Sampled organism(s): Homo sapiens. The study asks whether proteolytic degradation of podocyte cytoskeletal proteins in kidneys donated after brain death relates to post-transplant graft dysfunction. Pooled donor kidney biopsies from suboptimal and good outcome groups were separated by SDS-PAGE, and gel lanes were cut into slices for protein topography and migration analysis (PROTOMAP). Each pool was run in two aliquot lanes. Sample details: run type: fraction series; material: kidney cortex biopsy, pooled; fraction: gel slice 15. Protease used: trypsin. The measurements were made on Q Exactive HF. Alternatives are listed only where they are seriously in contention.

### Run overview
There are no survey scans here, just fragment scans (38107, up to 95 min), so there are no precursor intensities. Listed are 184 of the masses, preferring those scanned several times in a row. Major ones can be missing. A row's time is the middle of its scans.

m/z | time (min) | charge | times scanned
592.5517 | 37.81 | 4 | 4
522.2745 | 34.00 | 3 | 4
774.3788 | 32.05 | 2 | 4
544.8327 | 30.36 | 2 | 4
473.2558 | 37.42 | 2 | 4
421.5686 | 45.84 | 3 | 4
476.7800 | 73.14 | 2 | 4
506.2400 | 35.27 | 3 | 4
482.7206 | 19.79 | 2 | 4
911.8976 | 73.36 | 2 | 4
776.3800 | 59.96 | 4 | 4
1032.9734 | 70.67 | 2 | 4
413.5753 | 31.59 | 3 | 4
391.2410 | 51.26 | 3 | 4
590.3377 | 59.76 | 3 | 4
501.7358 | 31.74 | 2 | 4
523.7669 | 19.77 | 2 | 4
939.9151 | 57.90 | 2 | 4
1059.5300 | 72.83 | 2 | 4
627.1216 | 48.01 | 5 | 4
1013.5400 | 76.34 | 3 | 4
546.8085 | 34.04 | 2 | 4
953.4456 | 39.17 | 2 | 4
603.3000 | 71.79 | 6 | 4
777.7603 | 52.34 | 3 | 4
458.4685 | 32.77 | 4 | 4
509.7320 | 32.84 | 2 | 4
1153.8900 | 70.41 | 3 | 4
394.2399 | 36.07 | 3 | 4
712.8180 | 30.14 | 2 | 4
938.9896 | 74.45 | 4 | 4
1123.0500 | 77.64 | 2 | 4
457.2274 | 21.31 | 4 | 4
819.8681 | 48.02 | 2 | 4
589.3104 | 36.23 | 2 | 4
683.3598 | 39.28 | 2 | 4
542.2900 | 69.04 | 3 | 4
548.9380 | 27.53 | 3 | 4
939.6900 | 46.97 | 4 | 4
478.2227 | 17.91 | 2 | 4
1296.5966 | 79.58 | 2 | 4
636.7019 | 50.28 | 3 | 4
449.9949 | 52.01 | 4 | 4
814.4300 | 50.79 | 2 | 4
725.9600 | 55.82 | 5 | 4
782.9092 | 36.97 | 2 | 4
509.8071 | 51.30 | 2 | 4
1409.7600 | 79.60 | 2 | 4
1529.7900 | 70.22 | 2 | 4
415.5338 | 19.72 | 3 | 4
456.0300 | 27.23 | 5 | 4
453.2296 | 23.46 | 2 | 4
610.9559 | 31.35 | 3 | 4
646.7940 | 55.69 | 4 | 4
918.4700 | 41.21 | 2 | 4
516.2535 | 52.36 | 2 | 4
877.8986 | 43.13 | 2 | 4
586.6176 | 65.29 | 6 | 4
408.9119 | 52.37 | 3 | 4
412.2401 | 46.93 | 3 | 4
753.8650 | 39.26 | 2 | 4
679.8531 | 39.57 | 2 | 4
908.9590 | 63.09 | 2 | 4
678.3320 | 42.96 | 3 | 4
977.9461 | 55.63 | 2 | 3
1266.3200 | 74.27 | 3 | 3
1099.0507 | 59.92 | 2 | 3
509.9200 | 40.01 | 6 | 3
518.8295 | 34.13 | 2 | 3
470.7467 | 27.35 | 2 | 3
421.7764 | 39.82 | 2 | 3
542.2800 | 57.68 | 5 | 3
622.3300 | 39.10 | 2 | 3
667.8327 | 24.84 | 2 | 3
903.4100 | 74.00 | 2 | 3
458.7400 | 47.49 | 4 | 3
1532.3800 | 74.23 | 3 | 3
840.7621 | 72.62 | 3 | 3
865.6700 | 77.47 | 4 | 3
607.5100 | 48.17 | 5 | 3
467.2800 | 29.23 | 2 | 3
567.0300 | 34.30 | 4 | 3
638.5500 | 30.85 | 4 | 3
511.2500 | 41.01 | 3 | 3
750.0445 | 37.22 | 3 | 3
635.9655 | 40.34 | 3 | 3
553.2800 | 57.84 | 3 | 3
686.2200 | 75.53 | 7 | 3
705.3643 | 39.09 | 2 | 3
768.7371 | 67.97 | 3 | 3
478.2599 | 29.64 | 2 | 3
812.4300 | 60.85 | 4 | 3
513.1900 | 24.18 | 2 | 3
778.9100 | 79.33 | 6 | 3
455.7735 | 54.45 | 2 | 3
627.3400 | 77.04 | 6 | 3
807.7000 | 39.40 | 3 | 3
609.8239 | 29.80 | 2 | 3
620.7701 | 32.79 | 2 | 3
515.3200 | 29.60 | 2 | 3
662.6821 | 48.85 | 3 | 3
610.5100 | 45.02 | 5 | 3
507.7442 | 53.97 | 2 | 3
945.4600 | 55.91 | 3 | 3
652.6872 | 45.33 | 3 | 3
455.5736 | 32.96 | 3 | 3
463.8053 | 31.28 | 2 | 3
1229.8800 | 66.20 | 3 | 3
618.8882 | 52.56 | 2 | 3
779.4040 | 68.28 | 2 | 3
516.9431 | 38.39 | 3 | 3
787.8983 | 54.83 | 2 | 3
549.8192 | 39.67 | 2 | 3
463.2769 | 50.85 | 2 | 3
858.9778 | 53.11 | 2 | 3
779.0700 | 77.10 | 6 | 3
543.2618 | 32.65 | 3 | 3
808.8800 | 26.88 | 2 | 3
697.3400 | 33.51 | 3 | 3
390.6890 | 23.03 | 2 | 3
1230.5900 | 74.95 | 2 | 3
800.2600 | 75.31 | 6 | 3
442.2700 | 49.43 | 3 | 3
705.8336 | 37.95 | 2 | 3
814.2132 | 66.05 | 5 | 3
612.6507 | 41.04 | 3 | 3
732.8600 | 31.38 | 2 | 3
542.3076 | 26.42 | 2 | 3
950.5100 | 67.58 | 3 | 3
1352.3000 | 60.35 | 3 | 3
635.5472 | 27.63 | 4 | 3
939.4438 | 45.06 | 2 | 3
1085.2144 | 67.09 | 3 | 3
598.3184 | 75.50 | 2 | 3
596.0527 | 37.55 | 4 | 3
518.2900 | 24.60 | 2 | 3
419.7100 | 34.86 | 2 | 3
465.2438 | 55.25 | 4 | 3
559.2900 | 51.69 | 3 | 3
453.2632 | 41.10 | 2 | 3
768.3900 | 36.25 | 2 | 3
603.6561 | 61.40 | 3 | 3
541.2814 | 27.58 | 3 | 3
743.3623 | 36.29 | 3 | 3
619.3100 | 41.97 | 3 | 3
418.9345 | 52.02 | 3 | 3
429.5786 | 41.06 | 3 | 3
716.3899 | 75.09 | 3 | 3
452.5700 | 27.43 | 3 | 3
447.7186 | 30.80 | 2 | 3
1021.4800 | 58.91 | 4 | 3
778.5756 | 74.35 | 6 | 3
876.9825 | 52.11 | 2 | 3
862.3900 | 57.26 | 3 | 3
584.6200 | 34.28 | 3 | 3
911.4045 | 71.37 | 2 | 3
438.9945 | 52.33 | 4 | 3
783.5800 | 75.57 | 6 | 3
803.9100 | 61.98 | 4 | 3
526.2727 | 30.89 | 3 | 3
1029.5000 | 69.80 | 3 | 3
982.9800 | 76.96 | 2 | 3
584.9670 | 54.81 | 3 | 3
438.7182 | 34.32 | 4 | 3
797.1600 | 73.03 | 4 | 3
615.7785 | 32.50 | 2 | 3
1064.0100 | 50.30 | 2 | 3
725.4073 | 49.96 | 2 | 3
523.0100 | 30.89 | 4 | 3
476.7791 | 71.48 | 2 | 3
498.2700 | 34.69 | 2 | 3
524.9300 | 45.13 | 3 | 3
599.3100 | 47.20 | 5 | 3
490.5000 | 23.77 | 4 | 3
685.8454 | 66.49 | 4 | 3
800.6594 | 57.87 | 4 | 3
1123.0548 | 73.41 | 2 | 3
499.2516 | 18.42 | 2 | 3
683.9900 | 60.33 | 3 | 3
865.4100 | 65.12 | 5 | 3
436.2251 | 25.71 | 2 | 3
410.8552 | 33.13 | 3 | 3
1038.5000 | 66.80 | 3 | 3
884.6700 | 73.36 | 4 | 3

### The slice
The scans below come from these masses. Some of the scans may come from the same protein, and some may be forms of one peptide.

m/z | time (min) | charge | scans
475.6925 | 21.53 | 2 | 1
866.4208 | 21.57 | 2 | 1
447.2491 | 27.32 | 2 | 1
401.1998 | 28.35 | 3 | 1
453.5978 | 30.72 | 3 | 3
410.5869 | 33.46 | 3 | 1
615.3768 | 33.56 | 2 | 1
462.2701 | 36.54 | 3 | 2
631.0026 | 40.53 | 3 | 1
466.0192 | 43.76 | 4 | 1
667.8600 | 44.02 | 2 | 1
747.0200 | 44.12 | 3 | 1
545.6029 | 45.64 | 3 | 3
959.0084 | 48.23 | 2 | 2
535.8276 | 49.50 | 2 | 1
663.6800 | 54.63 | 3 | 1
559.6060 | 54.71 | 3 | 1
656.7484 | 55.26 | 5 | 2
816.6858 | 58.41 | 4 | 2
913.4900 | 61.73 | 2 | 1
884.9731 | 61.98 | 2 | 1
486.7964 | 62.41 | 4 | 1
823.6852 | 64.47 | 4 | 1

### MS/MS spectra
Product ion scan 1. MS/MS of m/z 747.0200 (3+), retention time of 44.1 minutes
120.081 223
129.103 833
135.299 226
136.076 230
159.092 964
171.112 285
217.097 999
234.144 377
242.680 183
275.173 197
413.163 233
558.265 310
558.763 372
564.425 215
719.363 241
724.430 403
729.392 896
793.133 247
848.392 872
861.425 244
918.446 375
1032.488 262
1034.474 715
Fragment matches: [(120.081, "imm(F)"), (129.103, "y1-H2O"), (159.092, "imm(W)"), (234.144, "y2"), (558.265, "b11-H2O²⁺"), (558.763, "b11-NH3²⁺"), (719.363, "y6"), (848.392, "y7"), (861.425, "b8"), (918.446, "b9"), (1032.488, "b10"), (1034.474, "y8")]
Top hit: TIRDNFGGGNTAWEEENLSK selected as M+1 (90%)

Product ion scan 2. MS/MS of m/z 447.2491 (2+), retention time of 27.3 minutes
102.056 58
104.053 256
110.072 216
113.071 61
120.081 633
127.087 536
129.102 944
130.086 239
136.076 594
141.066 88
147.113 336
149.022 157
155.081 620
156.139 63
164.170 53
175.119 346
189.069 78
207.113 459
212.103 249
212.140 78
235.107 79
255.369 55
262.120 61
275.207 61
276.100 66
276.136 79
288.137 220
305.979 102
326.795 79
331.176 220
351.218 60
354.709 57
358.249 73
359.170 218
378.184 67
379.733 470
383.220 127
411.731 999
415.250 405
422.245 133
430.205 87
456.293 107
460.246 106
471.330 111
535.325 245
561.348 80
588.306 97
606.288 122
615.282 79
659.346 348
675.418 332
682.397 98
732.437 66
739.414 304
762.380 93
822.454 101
Fragment matches: nothing assigned
Top hit: no reliable match

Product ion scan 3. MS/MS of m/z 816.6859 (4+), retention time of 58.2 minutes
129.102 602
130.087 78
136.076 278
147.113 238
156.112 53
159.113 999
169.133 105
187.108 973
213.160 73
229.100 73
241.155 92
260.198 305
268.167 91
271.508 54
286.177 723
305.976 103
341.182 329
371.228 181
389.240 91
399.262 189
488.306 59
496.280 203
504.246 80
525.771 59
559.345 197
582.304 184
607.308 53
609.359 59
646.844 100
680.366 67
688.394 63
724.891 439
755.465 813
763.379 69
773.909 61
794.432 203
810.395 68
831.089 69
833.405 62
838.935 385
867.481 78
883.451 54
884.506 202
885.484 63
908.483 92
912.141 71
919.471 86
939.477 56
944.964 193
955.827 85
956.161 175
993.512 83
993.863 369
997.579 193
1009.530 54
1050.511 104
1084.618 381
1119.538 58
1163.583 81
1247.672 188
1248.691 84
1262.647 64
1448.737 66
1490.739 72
Fragment matches: [(129.102, "y1-H2O"), (130.087, "y1-NH3"), (136.076, "imm(Y)"), (147.113, "y1"), (159.113, "a2"), (187.108, "b2"), (213.160, "internal-VL"), (229.100, "internal-PM"), (260.198, "y2"), (268.167, "b3-H2O"), (286.177, "b3"), (341.182, "internal-PDK"), (371.228, "y3-H2O"), (389.240, "y3"), (399.262, "b4"), (488.306, "y4"), (496.280, "internal-PVAVE"), (504.246, "internal-PDKY"), (559.345, "y5"), (609.359, "internal-PVAVEL"), (646.844, "b12²⁺"), (688.394, "y12²⁺"), (724.891, "b14²⁺"), (755.465, "y7"), (794.432, "y14²⁺"), (838.935, "b16²⁺"), (867.481, "b8"), (884.506, "y8"), (908.483, "y16²⁺"), (912.141, "y25³⁺"), (944.964, "b18²⁺"), (955.827, "y26³⁺"), (956.161, "y26³⁺ isotope"), (993.512, "y27³⁺"), (997.579, "y9"), (1084.618, "y10"), (1247.672, "y11")]
Top hit: SVVLMSHLGRPDGVPMPDKYSLEPVAVELK (99%)

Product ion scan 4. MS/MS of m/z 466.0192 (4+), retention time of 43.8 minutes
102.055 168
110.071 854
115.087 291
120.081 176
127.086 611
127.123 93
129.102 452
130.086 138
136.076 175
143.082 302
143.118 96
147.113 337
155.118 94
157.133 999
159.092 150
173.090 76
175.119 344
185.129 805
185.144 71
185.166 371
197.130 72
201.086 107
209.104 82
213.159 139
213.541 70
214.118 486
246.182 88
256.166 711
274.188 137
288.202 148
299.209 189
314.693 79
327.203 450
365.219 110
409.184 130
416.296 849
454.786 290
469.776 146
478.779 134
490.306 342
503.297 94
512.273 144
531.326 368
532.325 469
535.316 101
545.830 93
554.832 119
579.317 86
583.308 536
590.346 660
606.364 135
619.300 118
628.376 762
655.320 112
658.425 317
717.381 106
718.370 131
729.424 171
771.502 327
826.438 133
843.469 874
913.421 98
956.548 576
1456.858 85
Fragment matches: [(102.055, "imm(E)"), (110.071, "imm(H)"), (127.123, "a1"), (129.102, "y1-H2O"), (130.086, "y1-NH3"), (147.113, "y1"), (155.118, "b1"), (246.182, "y2"), (299.209, "internal-LGK"), (327.203, "y9³⁺"), (365.219, "b3-H2O"), (409.184, "internal-AEAH"), (454.786, "y8²⁺"), (490.306, "y9²⁺"), (512.273, "b4"), (545.830, "y10-H2O²⁺"), (554.832, "y10²⁺"), (583.308, "b5"), (590.346, "y11²⁺"), (658.425, "y6"), (771.502, "y7")]
Top hit: [Delta:H(2)C(2)]-KLDEAVAEAHLGKLNVK (85%)

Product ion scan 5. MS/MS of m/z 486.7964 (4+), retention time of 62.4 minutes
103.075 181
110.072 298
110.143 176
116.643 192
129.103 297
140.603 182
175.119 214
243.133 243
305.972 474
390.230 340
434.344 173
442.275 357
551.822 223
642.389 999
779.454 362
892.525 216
Fragment matches: [(110.072, "imm(H)"), (175.119, "y1"), (243.133, "internal-EI"), (390.230, "y7²⁺"), (442.275, "y4"), (551.822, "y10-H2O²⁺"), (642.389, "y6"), (779.454, "y7"), (892.525, "y8")]
Top hit: VIKGAEILEVLHSLPAVR (90%)

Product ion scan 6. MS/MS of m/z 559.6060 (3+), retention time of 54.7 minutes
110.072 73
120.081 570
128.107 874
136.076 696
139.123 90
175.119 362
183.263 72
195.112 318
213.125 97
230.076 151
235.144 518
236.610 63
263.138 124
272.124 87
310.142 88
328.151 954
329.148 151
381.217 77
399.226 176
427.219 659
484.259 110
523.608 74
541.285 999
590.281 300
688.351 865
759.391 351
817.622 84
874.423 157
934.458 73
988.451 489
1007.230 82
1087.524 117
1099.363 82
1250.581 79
Fragment matches: [(110.072, "imm(H)"), (120.081, "imm(F)"), (128.107, "a1"), (136.076, "imm(Y)"), (175.119, "y1"), (195.112, "b2-H2O"), (213.125, "b2"), (230.076, "internal-ND"), (235.144, "internal-VY-CO"), (263.138, "internal-VY"), (272.124, "internal-GDV"), (310.142, "b3-H2O"), (328.151, "b3"), (329.148, "internal-VND"), (399.226, "a4"), (427.219, "b4"), (484.259, "y4"), (541.285, "y5"), (590.281, "b5"), (688.351, "y6"), (759.391, "y7"), (874.423, "y8"), (988.451, "y9"), (1087.524, "y10"), (1250.581, "y11")]
Top hit: [Acetyl]-LGDVYVNDAFGTAHR (90%)

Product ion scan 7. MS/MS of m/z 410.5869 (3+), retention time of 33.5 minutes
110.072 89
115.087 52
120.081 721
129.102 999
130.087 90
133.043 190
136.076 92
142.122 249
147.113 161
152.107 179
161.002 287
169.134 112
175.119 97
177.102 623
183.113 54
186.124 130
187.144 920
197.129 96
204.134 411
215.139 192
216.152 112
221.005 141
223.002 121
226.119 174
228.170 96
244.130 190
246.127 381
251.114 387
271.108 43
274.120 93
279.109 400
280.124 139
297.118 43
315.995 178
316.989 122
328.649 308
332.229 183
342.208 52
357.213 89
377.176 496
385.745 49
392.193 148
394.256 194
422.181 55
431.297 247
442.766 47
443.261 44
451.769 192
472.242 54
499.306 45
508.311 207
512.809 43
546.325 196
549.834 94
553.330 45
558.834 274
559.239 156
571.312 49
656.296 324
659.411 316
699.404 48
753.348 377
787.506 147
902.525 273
Fragment matches: [(129.102, "y1-H2O"), (130.087, "y1-NH3"), (147.113, "y1"), (186.124, "y2-H2O"), (187.144, "a2"), (197.129, "b2-H2O"), (204.134, "y2"), (215.139, "b2"), (216.152, "y4²⁺"), (332.229, "y3"), (357.213, "internal-LDK"), (385.745, "y7-NH3²⁺"), (394.256, "y7²⁺"), (431.297, "y4"), (442.766, "y8-H2O²⁺"), (451.769, "y8²⁺"), (472.242, "internal-DKLD"), (499.306, "y9-H2O²⁺"), (508.311, "y9²⁺"), (546.325, "y5"), (549.834, "y10-H2O²⁺"), (553.330, "b5-H2O"), (558.834, "y10²⁺"), (659.411, "y6"), (787.506, "y7"), (902.525, "y8")]
Top hit: LTLDKLDVKGK (99%)
Another precursor seems to contribute: GFC[Carbamidomethyl]LPPHC[Carbamidomethyl]SR (3+), giving y1 175.119, y3 422.181, y4 559.239, y5 656.296, y6 753.348

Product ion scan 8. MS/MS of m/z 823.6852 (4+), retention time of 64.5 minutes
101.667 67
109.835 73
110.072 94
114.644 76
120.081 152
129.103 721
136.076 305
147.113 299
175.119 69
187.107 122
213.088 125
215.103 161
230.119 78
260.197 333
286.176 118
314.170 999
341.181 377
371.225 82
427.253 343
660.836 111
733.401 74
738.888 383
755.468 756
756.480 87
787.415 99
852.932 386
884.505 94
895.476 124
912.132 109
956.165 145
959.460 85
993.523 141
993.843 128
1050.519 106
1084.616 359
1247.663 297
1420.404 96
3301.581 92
Fragment matches: [(110.072, "imm(H)"), (129.103, "y1-H2O"), (136.076, "imm(Y)"), (147.113, "y1"), (187.107, "a2"), (213.088, "internal-PD"), (215.103, "b2"), (260.197, "y2"), (286.176, "a3"), (314.170, "b3"), (341.181, "internal-PDK"), (371.225, "y3-H2O"), (427.253, "b4"), (660.836, "b12²⁺"), (738.888, "b14²⁺"), (755.468, "y7"), (787.415, "b15²⁺"), (852.932, "b16²⁺"), (884.505, "y8"), (895.476, "b8"), (912.132, "y25³⁺"), (993.523, "y27³⁺"), (1084.616, "y10")]
Top hit: [Formyl]-SVVLMSHLGRPDGVPMPDKYSLEPVAVELK (25%); else S[Formyl]VVLMSHLGRPDGVPMPDKYSLEPVAVELK (15%)

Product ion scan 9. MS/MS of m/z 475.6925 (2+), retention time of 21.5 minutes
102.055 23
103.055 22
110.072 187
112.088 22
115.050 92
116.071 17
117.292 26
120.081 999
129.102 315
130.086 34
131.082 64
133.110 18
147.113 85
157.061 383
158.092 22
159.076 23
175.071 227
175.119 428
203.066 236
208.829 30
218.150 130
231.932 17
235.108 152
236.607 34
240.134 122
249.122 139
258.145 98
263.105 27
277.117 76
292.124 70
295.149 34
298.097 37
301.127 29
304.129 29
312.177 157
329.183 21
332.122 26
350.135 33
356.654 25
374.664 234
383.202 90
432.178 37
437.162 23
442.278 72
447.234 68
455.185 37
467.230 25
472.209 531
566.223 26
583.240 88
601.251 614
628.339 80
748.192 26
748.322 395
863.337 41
Fragment matches: [(102.055, "imm(E)"), (110.072, "imm(H)"), (112.088, "imm(R-NH3)"), (120.081, "imm(F)"), (158.092, "y1-NH3"), (175.071, "a2"), (175.119, "y1"), (203.066, "b2"), (235.108, "internal-DF-CO"), (249.122, "internal-FE-CO"), (263.105, "internal-DF"), (277.117, "internal-FE"), (292.124, "y4-H2O²⁺"), (295.149, "y2-NH3"), (298.097, "internal-C[Carbamidomethyl]H"), (301.127, "y4²⁺"), (312.177, "y2"), (332.122, "b3-H2O"), (350.135, "b3"), (374.664, "y5²⁺"), (432.178, "y6²⁺"), (455.185, "y3-NH3"), (472.209, "y3"), (583.240, "y4-H2O"), (601.251, "y4"), (748.322, "y5")]
Top hit: SDFEC[Carbamidomethyl]HR (99%)

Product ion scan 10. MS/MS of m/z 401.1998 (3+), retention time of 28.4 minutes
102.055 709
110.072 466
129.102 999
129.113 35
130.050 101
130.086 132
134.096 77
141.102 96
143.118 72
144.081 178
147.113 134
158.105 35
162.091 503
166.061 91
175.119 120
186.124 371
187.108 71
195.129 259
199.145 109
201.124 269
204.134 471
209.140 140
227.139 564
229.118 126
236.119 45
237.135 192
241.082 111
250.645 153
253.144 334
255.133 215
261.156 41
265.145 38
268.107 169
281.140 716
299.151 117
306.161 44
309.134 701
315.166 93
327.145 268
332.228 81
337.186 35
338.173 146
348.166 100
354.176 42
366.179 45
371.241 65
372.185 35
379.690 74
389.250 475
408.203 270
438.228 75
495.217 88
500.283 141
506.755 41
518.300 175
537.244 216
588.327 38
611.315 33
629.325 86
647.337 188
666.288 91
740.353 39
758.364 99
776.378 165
Fragment matches: [(102.055, "imm(E)"), (110.072, "imm(H)"), (129.102, "y1-H2O"), (130.086, "y1-NH3"), (147.113, "y1"), (158.105, "y3-NH3²⁺"), (162.091, "a1"), (186.124, "y2-H2O"), (187.108, "y2-NH3"), (195.129, "y4²⁺"), (201.124, "internal-VE-CO"), (204.134, "y2"), (209.140, "internal-HV-CO"), (229.118, "internal-VE"), (237.135, "internal-HV"), (250.645, "y5-H2O²⁺"), (299.151, "a2"), (309.134, "b2-H2O"), (315.166, "y6-H2O²⁺"), (327.145, "b2"), (332.228, "y3"), (338.173, "y9³⁺"), (348.166, "internal-HVE-H2O"), (366.179, "internal-HVE"), (371.241, "y4-H2O"), (372.185, "internal-EGKG"), (379.690, "y7-H2O²⁺"), (389.250, "y4"), (408.203, "b3-H2O"), (438.228, "y8²⁺"), (495.217, "internal-HVEE"), (500.283, "y5-H2O"), (506.755, "y9²⁺"), (537.244, "b4-H2O"), (629.325, "y6-H2O"), (647.337, "y6"), (666.288, "b5-H2O"), (758.364, "y7-H2O"), (776.378, "y7")]
Top hit: [Acetyl]-FHVEEEGKGK (90%)

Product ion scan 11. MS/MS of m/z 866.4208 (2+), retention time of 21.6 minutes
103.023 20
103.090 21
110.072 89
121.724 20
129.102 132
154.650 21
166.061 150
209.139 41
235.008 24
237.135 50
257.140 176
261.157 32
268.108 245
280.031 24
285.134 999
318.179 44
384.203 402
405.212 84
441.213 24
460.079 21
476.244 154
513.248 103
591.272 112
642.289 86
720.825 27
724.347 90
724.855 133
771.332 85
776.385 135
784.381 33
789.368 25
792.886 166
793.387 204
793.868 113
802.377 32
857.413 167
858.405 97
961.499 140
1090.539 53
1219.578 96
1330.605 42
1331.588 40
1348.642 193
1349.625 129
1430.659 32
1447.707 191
Fragment matches: [(110.072, "imm(H)"), (129.102, "y1-H2O"), (209.139, "internal-HV-CO"), (237.135, "internal-HV"), (257.140, "a2"), (261.157, "y2"), (285.134, "b2"), (318.179, "y3"), (384.203, "b3"), (405.212, "y4"), (476.244, "y5"), (513.248, "b4"), (591.272, "y6"), (642.289, "b5"), (724.347, "y14²⁺"), (724.855, "y14²⁺ isotope"), (771.332, "b6"), (776.385, "y8"), (784.381, "y15-NH3²⁺"), (792.886, "y15²⁺"), (793.387, "y15²⁺ isotope"), (857.413, "precursor-H2O²⁺"), (961.499, "y10"), (1090.539, "y11"), (1219.578, "y12"), (1330.605, "y13-H2O"), (1331.588, "y13-NH3"), (1348.642, "y13"), (1430.659, "y14-NH3"), (1447.707, "y14")]
Top hit: FHVEEEGKGKDASGNK (99%)

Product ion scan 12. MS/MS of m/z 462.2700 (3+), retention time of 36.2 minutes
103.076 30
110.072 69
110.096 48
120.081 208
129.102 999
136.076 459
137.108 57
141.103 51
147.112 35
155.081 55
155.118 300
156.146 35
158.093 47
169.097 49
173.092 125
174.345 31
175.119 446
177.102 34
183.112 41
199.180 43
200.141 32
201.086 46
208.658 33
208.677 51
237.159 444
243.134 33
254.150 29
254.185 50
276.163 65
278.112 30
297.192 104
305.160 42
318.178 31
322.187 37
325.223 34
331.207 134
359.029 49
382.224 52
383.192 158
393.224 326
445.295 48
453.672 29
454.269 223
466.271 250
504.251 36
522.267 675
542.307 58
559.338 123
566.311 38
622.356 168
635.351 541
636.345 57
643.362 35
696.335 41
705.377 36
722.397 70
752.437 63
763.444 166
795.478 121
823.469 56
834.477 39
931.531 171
Fragment matches: [(120.081, "imm(F)"), (141.103, "internal-PA-CO"), (158.093, "y1-NH3"), (169.097, "internal-PA"), (173.092, "internal-AE-CO"), (175.119, "y1"), (200.141, "internal-KA"), (201.086, "internal-AE"), (237.159, "b2-NH3"), (243.134, "internal-IE"), (254.185, "b2"), (276.163, "b5²⁺"), (297.192, "internal-PAK"), (305.160, "y2-NH3"), (318.178, "y5²⁺"), (322.187, "y2"), (325.223, "b3"), (382.224, "y6²⁺"), (393.224, "y3"), (454.269, "b4"), (466.271, "y8²⁺"), (504.251, "y4-H2O"), (522.267, "y4"), (566.311, "y10²⁺"), (622.356, "b6"), (635.351, "y5"), (763.444, "y6"), (834.477, "y7"), (931.531, "y8")]
Top hit: [Delta:H(2)C(2)]-VKAEPAKIEAFR (90%)

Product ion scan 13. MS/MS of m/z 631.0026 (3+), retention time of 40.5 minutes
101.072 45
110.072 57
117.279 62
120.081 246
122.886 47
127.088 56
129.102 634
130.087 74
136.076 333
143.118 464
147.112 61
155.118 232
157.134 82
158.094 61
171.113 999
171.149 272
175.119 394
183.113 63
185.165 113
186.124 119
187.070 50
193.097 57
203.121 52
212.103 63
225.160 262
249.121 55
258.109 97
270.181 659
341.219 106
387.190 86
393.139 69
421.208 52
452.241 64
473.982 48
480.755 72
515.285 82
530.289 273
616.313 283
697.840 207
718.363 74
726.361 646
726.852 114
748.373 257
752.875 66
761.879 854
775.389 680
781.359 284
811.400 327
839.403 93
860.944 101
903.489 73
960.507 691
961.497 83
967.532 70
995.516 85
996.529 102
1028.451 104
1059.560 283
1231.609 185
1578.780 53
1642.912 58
Fragment matches: [(101.072, "imm(Q)"), (136.076, "imm(Y)"), (143.118, "a2"), (158.094, "y1-NH3"), (171.113, "b2"), (175.119, "y1"), (186.124, "internal-GK"), (270.181, "b3"), (341.219, "internal-AVVA"), (393.139, "internal-GYGD"), (452.241, "y8²⁺"), (480.755, "y9²⁺"), (530.289, "y10²⁺"), (616.313, "y12²⁺"), (697.840, "y13²⁺"), (718.363, "y6"), (726.361, "y14²⁺"), (752.875, "y15-H2O²⁺"), (761.879, "y15²⁺"), (775.389, "y7"), (811.400, "y16²⁺"), (860.944, "y17²⁺"), (903.489, "y8"), (960.507, "y9"), (1059.560, "y10"), (1231.609, "y12")]
Top hit: VAVVAGYGDVGKGC[Carbamidomethyl]AQALR (99%)

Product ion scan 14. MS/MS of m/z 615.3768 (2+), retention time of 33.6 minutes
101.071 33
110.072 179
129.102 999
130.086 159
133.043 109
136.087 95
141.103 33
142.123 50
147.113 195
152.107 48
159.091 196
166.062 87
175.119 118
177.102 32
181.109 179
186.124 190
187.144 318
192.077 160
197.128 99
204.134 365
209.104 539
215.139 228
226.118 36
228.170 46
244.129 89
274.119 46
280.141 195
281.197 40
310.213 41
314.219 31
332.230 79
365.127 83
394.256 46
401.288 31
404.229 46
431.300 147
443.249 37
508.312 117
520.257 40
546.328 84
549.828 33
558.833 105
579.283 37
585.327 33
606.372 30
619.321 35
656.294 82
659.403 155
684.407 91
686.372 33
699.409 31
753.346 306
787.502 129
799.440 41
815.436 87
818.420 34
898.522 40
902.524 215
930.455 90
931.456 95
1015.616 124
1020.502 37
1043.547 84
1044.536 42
The same neutral mass as scan 7, in a different charge state and at about the same time. The peaks in common include scan 7's y4, y5, y6, y7, y7²⁺, y8, y9²⁺ and y10²⁺.
Fragment matches: [(129.102, "y1-H2O"), (130.086, "y1-NH3"), (147.113, "y1"), (186.124, "y2-H2O"), (187.144, "a2"), (197.128, "b2-H2O"), (204.134, "y2"), (215.139, "b2"), (310.213, "b3-H2O"), (314.219, "y3-H2O"), (332.230, "y3"), (394.256, "y7²⁺"), (431.300, "y4"), (443.249, "b4"), (508.312, "y9²⁺"), (546.328, "y5"), (549.828, "y10-H2O²⁺"), (558.833, "y10²⁺"), (606.372, "precursor-H2O²⁺"), (659.403, "y6"), (787.502, "y7"), (898.522, "b8"), (902.524, "y8"), (1015.616, "y9")]
Top hit: LTLDKLDVKGK (99%)

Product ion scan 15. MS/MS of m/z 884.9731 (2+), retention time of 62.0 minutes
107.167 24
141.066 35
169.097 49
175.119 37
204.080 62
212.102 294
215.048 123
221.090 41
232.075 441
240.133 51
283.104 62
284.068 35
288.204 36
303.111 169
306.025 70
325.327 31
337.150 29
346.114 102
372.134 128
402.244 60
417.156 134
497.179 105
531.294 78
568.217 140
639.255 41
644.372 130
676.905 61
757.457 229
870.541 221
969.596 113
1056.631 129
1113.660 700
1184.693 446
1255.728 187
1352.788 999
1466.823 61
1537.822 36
Fragment matches: [(169.097, "internal-PA"), (175.119, "y1"), (204.080, "a2"), (212.102, "internal-NP"), (232.075, "b2"), (240.133, "internal-PAA"), (288.204, "y2"), (303.111, "b3"), (346.114, "internal-C[Carbamidomethyl]AN"), (402.244, "y3"), (417.156, "b4"), (497.179, "b5-NH3"), (531.294, "y4"), (568.217, "b6-NH3"), (639.255, "b7-NH3"), (644.372, "y5"), (676.905, "y13²⁺"), (757.457, "y6"), (870.541, "y7"), (969.596, "y8"), (1056.631, "y9"), (1113.660, "y10"), (1184.693, "y11"), (1255.728, "y12"), (1352.788, "y13"), (1466.823, "y14")]
Top hit: AC[Carbamidomethyl]ANPAAGSVILLENLR (99%)

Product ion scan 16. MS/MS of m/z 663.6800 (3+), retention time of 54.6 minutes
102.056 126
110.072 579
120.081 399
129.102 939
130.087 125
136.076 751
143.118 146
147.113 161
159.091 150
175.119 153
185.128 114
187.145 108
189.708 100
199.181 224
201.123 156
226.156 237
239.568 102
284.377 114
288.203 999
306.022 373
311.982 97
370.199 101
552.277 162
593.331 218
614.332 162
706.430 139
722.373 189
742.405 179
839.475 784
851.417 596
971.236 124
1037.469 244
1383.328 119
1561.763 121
Fragment matches: [(102.056, "imm(E)"), (175.119, "y1"), (288.203, "y2"), (552.277, "internal-PKNPD"), (593.331, "b5"), (614.332, "y5"), (722.373, "b6"), (839.475, "y7"), (851.417, "b7"), (1037.469, "b9")]
Top hit: [Delta:H(2)C(2)]-PLENLEEEGLPKNPDLR (80%)

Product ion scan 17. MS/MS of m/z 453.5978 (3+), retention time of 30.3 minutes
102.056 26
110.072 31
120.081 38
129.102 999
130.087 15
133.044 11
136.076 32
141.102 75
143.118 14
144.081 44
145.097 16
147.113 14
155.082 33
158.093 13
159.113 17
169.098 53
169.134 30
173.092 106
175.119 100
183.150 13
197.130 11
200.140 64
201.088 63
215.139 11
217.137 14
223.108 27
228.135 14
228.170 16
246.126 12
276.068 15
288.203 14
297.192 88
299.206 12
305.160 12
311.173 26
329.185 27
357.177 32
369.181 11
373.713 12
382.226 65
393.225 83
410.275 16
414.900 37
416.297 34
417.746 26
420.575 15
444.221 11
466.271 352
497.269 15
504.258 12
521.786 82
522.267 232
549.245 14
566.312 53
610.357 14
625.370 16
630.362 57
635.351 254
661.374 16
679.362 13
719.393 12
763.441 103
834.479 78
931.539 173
Relative to scan 12, this peptide measures about 26.02 Da lighter. The peaks in common include that scan's y4, y5, y6, y6²⁺, y7, y8, y8²⁺ and y10²⁺. Moved by the same mass: that scan's b2 to 228.170, b3 to 299.206.
Fragment matches: [(102.056, "imm(E)"), (120.081, "imm(F)"), (141.102, "b3-H2O²⁺"), (158.093, "y1-NH3"), (169.098, "internal-PA"), (173.092, "internal-AE-CO"), (175.119, "y1"), (200.140, "internal-KA"), (201.088, "internal-AE"), (228.170, "b2"), (297.192, "internal-PAK"), (299.206, "b3"), (305.160, "y2-NH3"), (311.173, "internal-KAE-H2O"), (329.185, "internal-KAE"), (373.713, "y6-NH3²⁺"), (382.226, "y6²⁺"), (393.225, "y3"), (410.275, "internal-PAKI"), (417.746, "y7²⁺"), (420.575, "y11³⁺"), (466.271, "y8²⁺"), (504.258, "y4-H2O"), (521.786, "y9-H2O²⁺"), (522.267, "y4"), (566.312, "y10²⁺"), (610.357, "internal-PAKIEA"), (630.362, "y11²⁺"), (635.351, "y5"), (763.441, "y6"), (834.479, "y7"), (931.539, "y8")]
Top hit: VKAEPAKIEAFR (99%)

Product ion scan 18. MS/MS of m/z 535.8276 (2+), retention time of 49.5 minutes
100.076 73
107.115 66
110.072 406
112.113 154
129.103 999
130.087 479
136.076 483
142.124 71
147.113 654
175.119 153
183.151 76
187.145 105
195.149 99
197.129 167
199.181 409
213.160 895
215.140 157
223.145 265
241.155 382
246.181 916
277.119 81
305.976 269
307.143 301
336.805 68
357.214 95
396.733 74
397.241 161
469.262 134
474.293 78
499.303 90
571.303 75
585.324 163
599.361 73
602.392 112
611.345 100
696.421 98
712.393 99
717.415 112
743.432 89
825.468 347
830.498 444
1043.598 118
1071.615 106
Fragment matches: [(112.113, "a1"), (129.103, "y1-H2O"), (130.087, "y1-NH3"), (147.113, "y1"), (187.145, "internal-TL-CO"), (197.129, "internal-TL-H2O"), (213.160, "a2"), (215.140, "internal-TL"), (223.145, "b2-H2O"), (241.155, "b2"), (246.181, "y2"), (357.214, "internal-LDK"), (469.262, "b4"), (474.293, "y4"), (602.392, "y5"), (717.415, "y6"), (825.468, "b7"), (830.498, "y7")]
Top hit: [Delta:H(2)C(2)]-LTLDKLDVK (85%)

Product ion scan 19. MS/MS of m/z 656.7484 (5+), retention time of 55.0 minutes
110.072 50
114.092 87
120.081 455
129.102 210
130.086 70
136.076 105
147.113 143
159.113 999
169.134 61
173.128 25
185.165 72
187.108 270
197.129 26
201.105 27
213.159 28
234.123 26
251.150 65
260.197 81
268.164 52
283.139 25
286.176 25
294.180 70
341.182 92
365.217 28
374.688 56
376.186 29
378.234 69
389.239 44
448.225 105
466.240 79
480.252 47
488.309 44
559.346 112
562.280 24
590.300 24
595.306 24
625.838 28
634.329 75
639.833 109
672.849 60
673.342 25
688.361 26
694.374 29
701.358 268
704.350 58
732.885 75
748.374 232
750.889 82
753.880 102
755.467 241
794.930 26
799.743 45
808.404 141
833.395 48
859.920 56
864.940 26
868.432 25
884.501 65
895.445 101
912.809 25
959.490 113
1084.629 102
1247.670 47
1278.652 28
Relative to scan 3, this peptide measures about 15.99 Da heavier. Shared peaks include scan 3's y1, y2, y3, y4, y5, y7, y8 and y10. Moved by the same mass, divided by the ion's charge: that scan's b14²⁺ to 732.885.
Fragment matches: [(110.072, "imm(H)"), (129.102, "y1-H2O"), (130.086, "y1-NH3"), (136.076, "imm(Y)"), (147.113, "y1"), (159.113, "a2"), (169.134, "internal-VP-CO"), (185.165, "internal-VL-CO"), (187.108, "b2"), (197.129, "internal-VP"), (213.159, "internal-VL"), (251.150, "internal-HL"), (260.197, "y2"), (268.164, "b3-H2O"), (286.176, "b3"), (341.182, "internal-PDK"), (378.234, "y7²⁺"), (389.239, "y3"), (488.309, "y4"), (559.346, "y5"), (732.885, "b14²⁺"), (755.467, "y7"), (884.501, "y8"), (1084.629, "y10")]
Top hit: SVVLM[Oxidation]SHLGRPDGVPMPDKYSLEPVAVELK (85%)

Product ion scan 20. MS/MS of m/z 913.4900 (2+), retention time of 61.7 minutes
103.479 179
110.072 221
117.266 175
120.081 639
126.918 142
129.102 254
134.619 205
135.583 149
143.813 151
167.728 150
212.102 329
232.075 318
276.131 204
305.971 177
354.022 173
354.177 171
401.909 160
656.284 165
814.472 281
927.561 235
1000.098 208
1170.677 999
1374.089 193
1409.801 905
Fragment matches: [(212.102, "internal-NP"), (232.075, "b2"), (354.177, "internal-ANPA"), (656.284, "b7"), (814.472, "y6"), (927.561, "y7"), (1170.677, "y10"), (1409.801, "y13")]
Top hit: AC[Carbamidomethyl]ANPAAGSVILLE[Carbamidomethyl]NLR (35%)

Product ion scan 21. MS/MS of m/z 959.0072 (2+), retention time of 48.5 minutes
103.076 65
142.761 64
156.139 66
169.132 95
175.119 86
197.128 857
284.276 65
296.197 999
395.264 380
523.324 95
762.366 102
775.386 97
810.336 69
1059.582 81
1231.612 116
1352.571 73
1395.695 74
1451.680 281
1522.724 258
Relative to scan 13, the neutral mass is about 26.01 Da heavier. Shared peaks include scan 13's y1, y7, y10 and y12. Moved by the same mass: scan 13's b2 to 197.128, b3 to 296.197.
Fragment matches: [(169.132, "a2"), (175.119, "y1"), (197.128, "b2"), (296.197, "b3"), (395.264, "b4"), (523.324, "b6"), (775.386, "y7"), (1059.582, "y10"), (1231.612, "y12"), (1451.680, "y14"), (1522.724, "y15")]
Top hit: [Delta:H(2)C(2)]-VAVVAGYGDVGKGC[Carbamidomethyl]AQALR (90%)

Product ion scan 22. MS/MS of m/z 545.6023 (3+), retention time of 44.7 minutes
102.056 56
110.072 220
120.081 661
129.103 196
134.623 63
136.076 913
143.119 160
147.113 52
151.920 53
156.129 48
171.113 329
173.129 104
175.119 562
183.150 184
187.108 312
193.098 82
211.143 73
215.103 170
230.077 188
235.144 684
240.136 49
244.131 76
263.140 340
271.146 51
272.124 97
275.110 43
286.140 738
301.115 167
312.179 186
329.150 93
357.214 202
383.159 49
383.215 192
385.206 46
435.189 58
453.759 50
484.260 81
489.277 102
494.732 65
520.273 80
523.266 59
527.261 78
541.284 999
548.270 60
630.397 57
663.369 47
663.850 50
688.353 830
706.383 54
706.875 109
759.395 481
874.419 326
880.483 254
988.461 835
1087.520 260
Against scan 6, the neutral mass is about 42.01 Da lighter. Recurring here: scan 6's y1, y4, y5, y6, y7, y8, y9 and y10. Shifted by that mass: scan 6's b2 to 171.113, b3 to 286.140, b4 to 385.206, b5 to 548.270.
Fragment matches: [(110.072, "imm(H)"), (120.081, "imm(F)"), (136.076, "imm(Y)"), (143.119, "a2"), (171.113, "b2"), (175.119, "y1"), (187.108, "internal-DV-CO"), (215.103, "internal-DV"), (230.077, "internal-ND"), (235.144, "internal-VY-CO"), (263.140, "internal-VY"), (271.146, "y5²⁺"), (272.124, "internal-GDV"), (286.140, "b3"), (301.115, "internal-NDA"), (312.179, "y2"), (357.214, "a4"), (383.215, "y3"), (385.206, "b4"), (435.189, "internal-GDVY"), (484.260, "y4"), (494.732, "y9²⁺"), (520.273, "a5"), (523.266, "y5-H2O"), (541.284, "y5"), (548.270, "b5"), (688.353, "y6"), (759.395, "y7"), (874.419, "y8"), (988.461, "y9"), (1087.520, "y10")]
Top hit: LGDVYVNDAFGTAHR (99%)

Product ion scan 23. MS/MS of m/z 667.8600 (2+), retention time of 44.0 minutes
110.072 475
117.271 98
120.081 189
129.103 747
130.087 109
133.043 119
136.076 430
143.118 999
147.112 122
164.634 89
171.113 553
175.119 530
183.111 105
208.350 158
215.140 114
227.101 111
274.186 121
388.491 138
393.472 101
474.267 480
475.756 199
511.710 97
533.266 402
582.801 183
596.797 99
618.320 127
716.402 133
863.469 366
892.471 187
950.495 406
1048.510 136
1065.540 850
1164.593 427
Fragment matches: [(120.081, "imm(F)"), (143.118, "a2"), (171.113, "b2"), (175.119, "y1"), (474.267, "y4"), (475.756, "y8²⁺"), (533.266, "y9²⁺"), (582.801, "y10²⁺"), (716.402, "y6"), (863.469, "y7"), (950.495, "y8"), (1048.510, "y9-NH3"), (1065.540, "y9"), (1164.593, "y10")]
Top hit: GLVDSFNKGLER (99%)

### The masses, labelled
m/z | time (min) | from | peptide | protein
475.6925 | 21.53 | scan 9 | SDFEC[Carbamidomethyl]HR | CRELD1
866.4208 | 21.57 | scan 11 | FHVEEEGKGKDASGNK | PGK1
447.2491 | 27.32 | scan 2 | unknown | -
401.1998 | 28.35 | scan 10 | [Acetyl]-FHVEEEGKGK | PGK1
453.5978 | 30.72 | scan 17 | VKAEPAKIEAFR | PGK1
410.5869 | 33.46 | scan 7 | LTLDKLDVKGK | PGK1
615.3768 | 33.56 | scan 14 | LTLDKLDVKGK | PGK1
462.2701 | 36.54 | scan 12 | [Delta:H(2)C(2)]-VKAEPAKIEAFR | PGK1
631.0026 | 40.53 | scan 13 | VAVVAGYGDVGKGC[Carbamidomethyl]AQALR | AHCY
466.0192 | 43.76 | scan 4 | [Delta:H(2)C(2)]-KLDEAVAEAHLGKLNVK | AHCY
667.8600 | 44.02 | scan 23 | GLVDSFNKGLER | CRELD1
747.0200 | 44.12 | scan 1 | TIRDNFGGGNTAWEEENLSK selected as M+1 | CRELD1
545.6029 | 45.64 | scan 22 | LGDVYVNDAFGTAHR | PGK1 (or a close relative)
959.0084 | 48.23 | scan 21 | [Delta:H(2)C(2)]-VAVVAGYGDVGKGC[Carbamidomethyl]AQALR | AHCY
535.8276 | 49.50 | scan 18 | [Delta:H(2)C(2)]-LTLDKLDVK | PGK1
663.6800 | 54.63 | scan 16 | [Delta:H(2)C(2)]-PLENLEEEGLPKNPDLR (uncertain) | PSMD6, if the peptide is right
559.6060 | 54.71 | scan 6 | [Acetyl]-LGDVYVNDAFGTAHR | PGK1 (or a close relative)
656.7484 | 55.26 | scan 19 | SVVLM[Oxidation]SHLGRPDGVPMPDKYSLEPVAVELK | PGK1
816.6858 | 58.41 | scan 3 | SVVLMSHLGRPDGVPMPDKYSLEPVAVELK | PGK1
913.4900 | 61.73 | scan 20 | AC[Carbamidomethyl]ANPAAGSVILLE[Carbamidomethyl]NLR (only a guess) | PGK1, if the peptide is right
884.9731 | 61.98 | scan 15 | AC[Carbamidomethyl]ANPAAGSVILLENLR | PGK1
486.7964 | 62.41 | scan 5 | VIKGAEILEVLHSLPAVR | PSMD6
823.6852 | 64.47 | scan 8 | [Formyl]-SVVLMSHLGRPDGVPMPDKYSLEPVAVELK (only a guess) | PGK1, if the peptide is right

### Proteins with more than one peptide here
- Scans 1, 9 and 23: 3 peptides of Protein disulfide isomerase CRELD1 (CRELD1, Q96HD1). These scans cover residues 51-82 and 101-107 of its 420 residues.
- Scans 3, 6, 7, 10, 11, 12, 14, 15, 17, 18, 19 and 22: 8 peptides of Phosphoglycerate kinase 1 (PGK1, P00558). These scans cover residues 7-17, 57-86, 107-151 and 157-171 of its 417 residues. 1 of the peptides could also come from a close relative. Scans 8 and 20 may belong here too.
- Scans 4, 13 and 21: 2 peptides of Adenosylhomocysteinase (AHCY, P23526). These scans cover residues 215-233 and 389-405 of its 432 residues.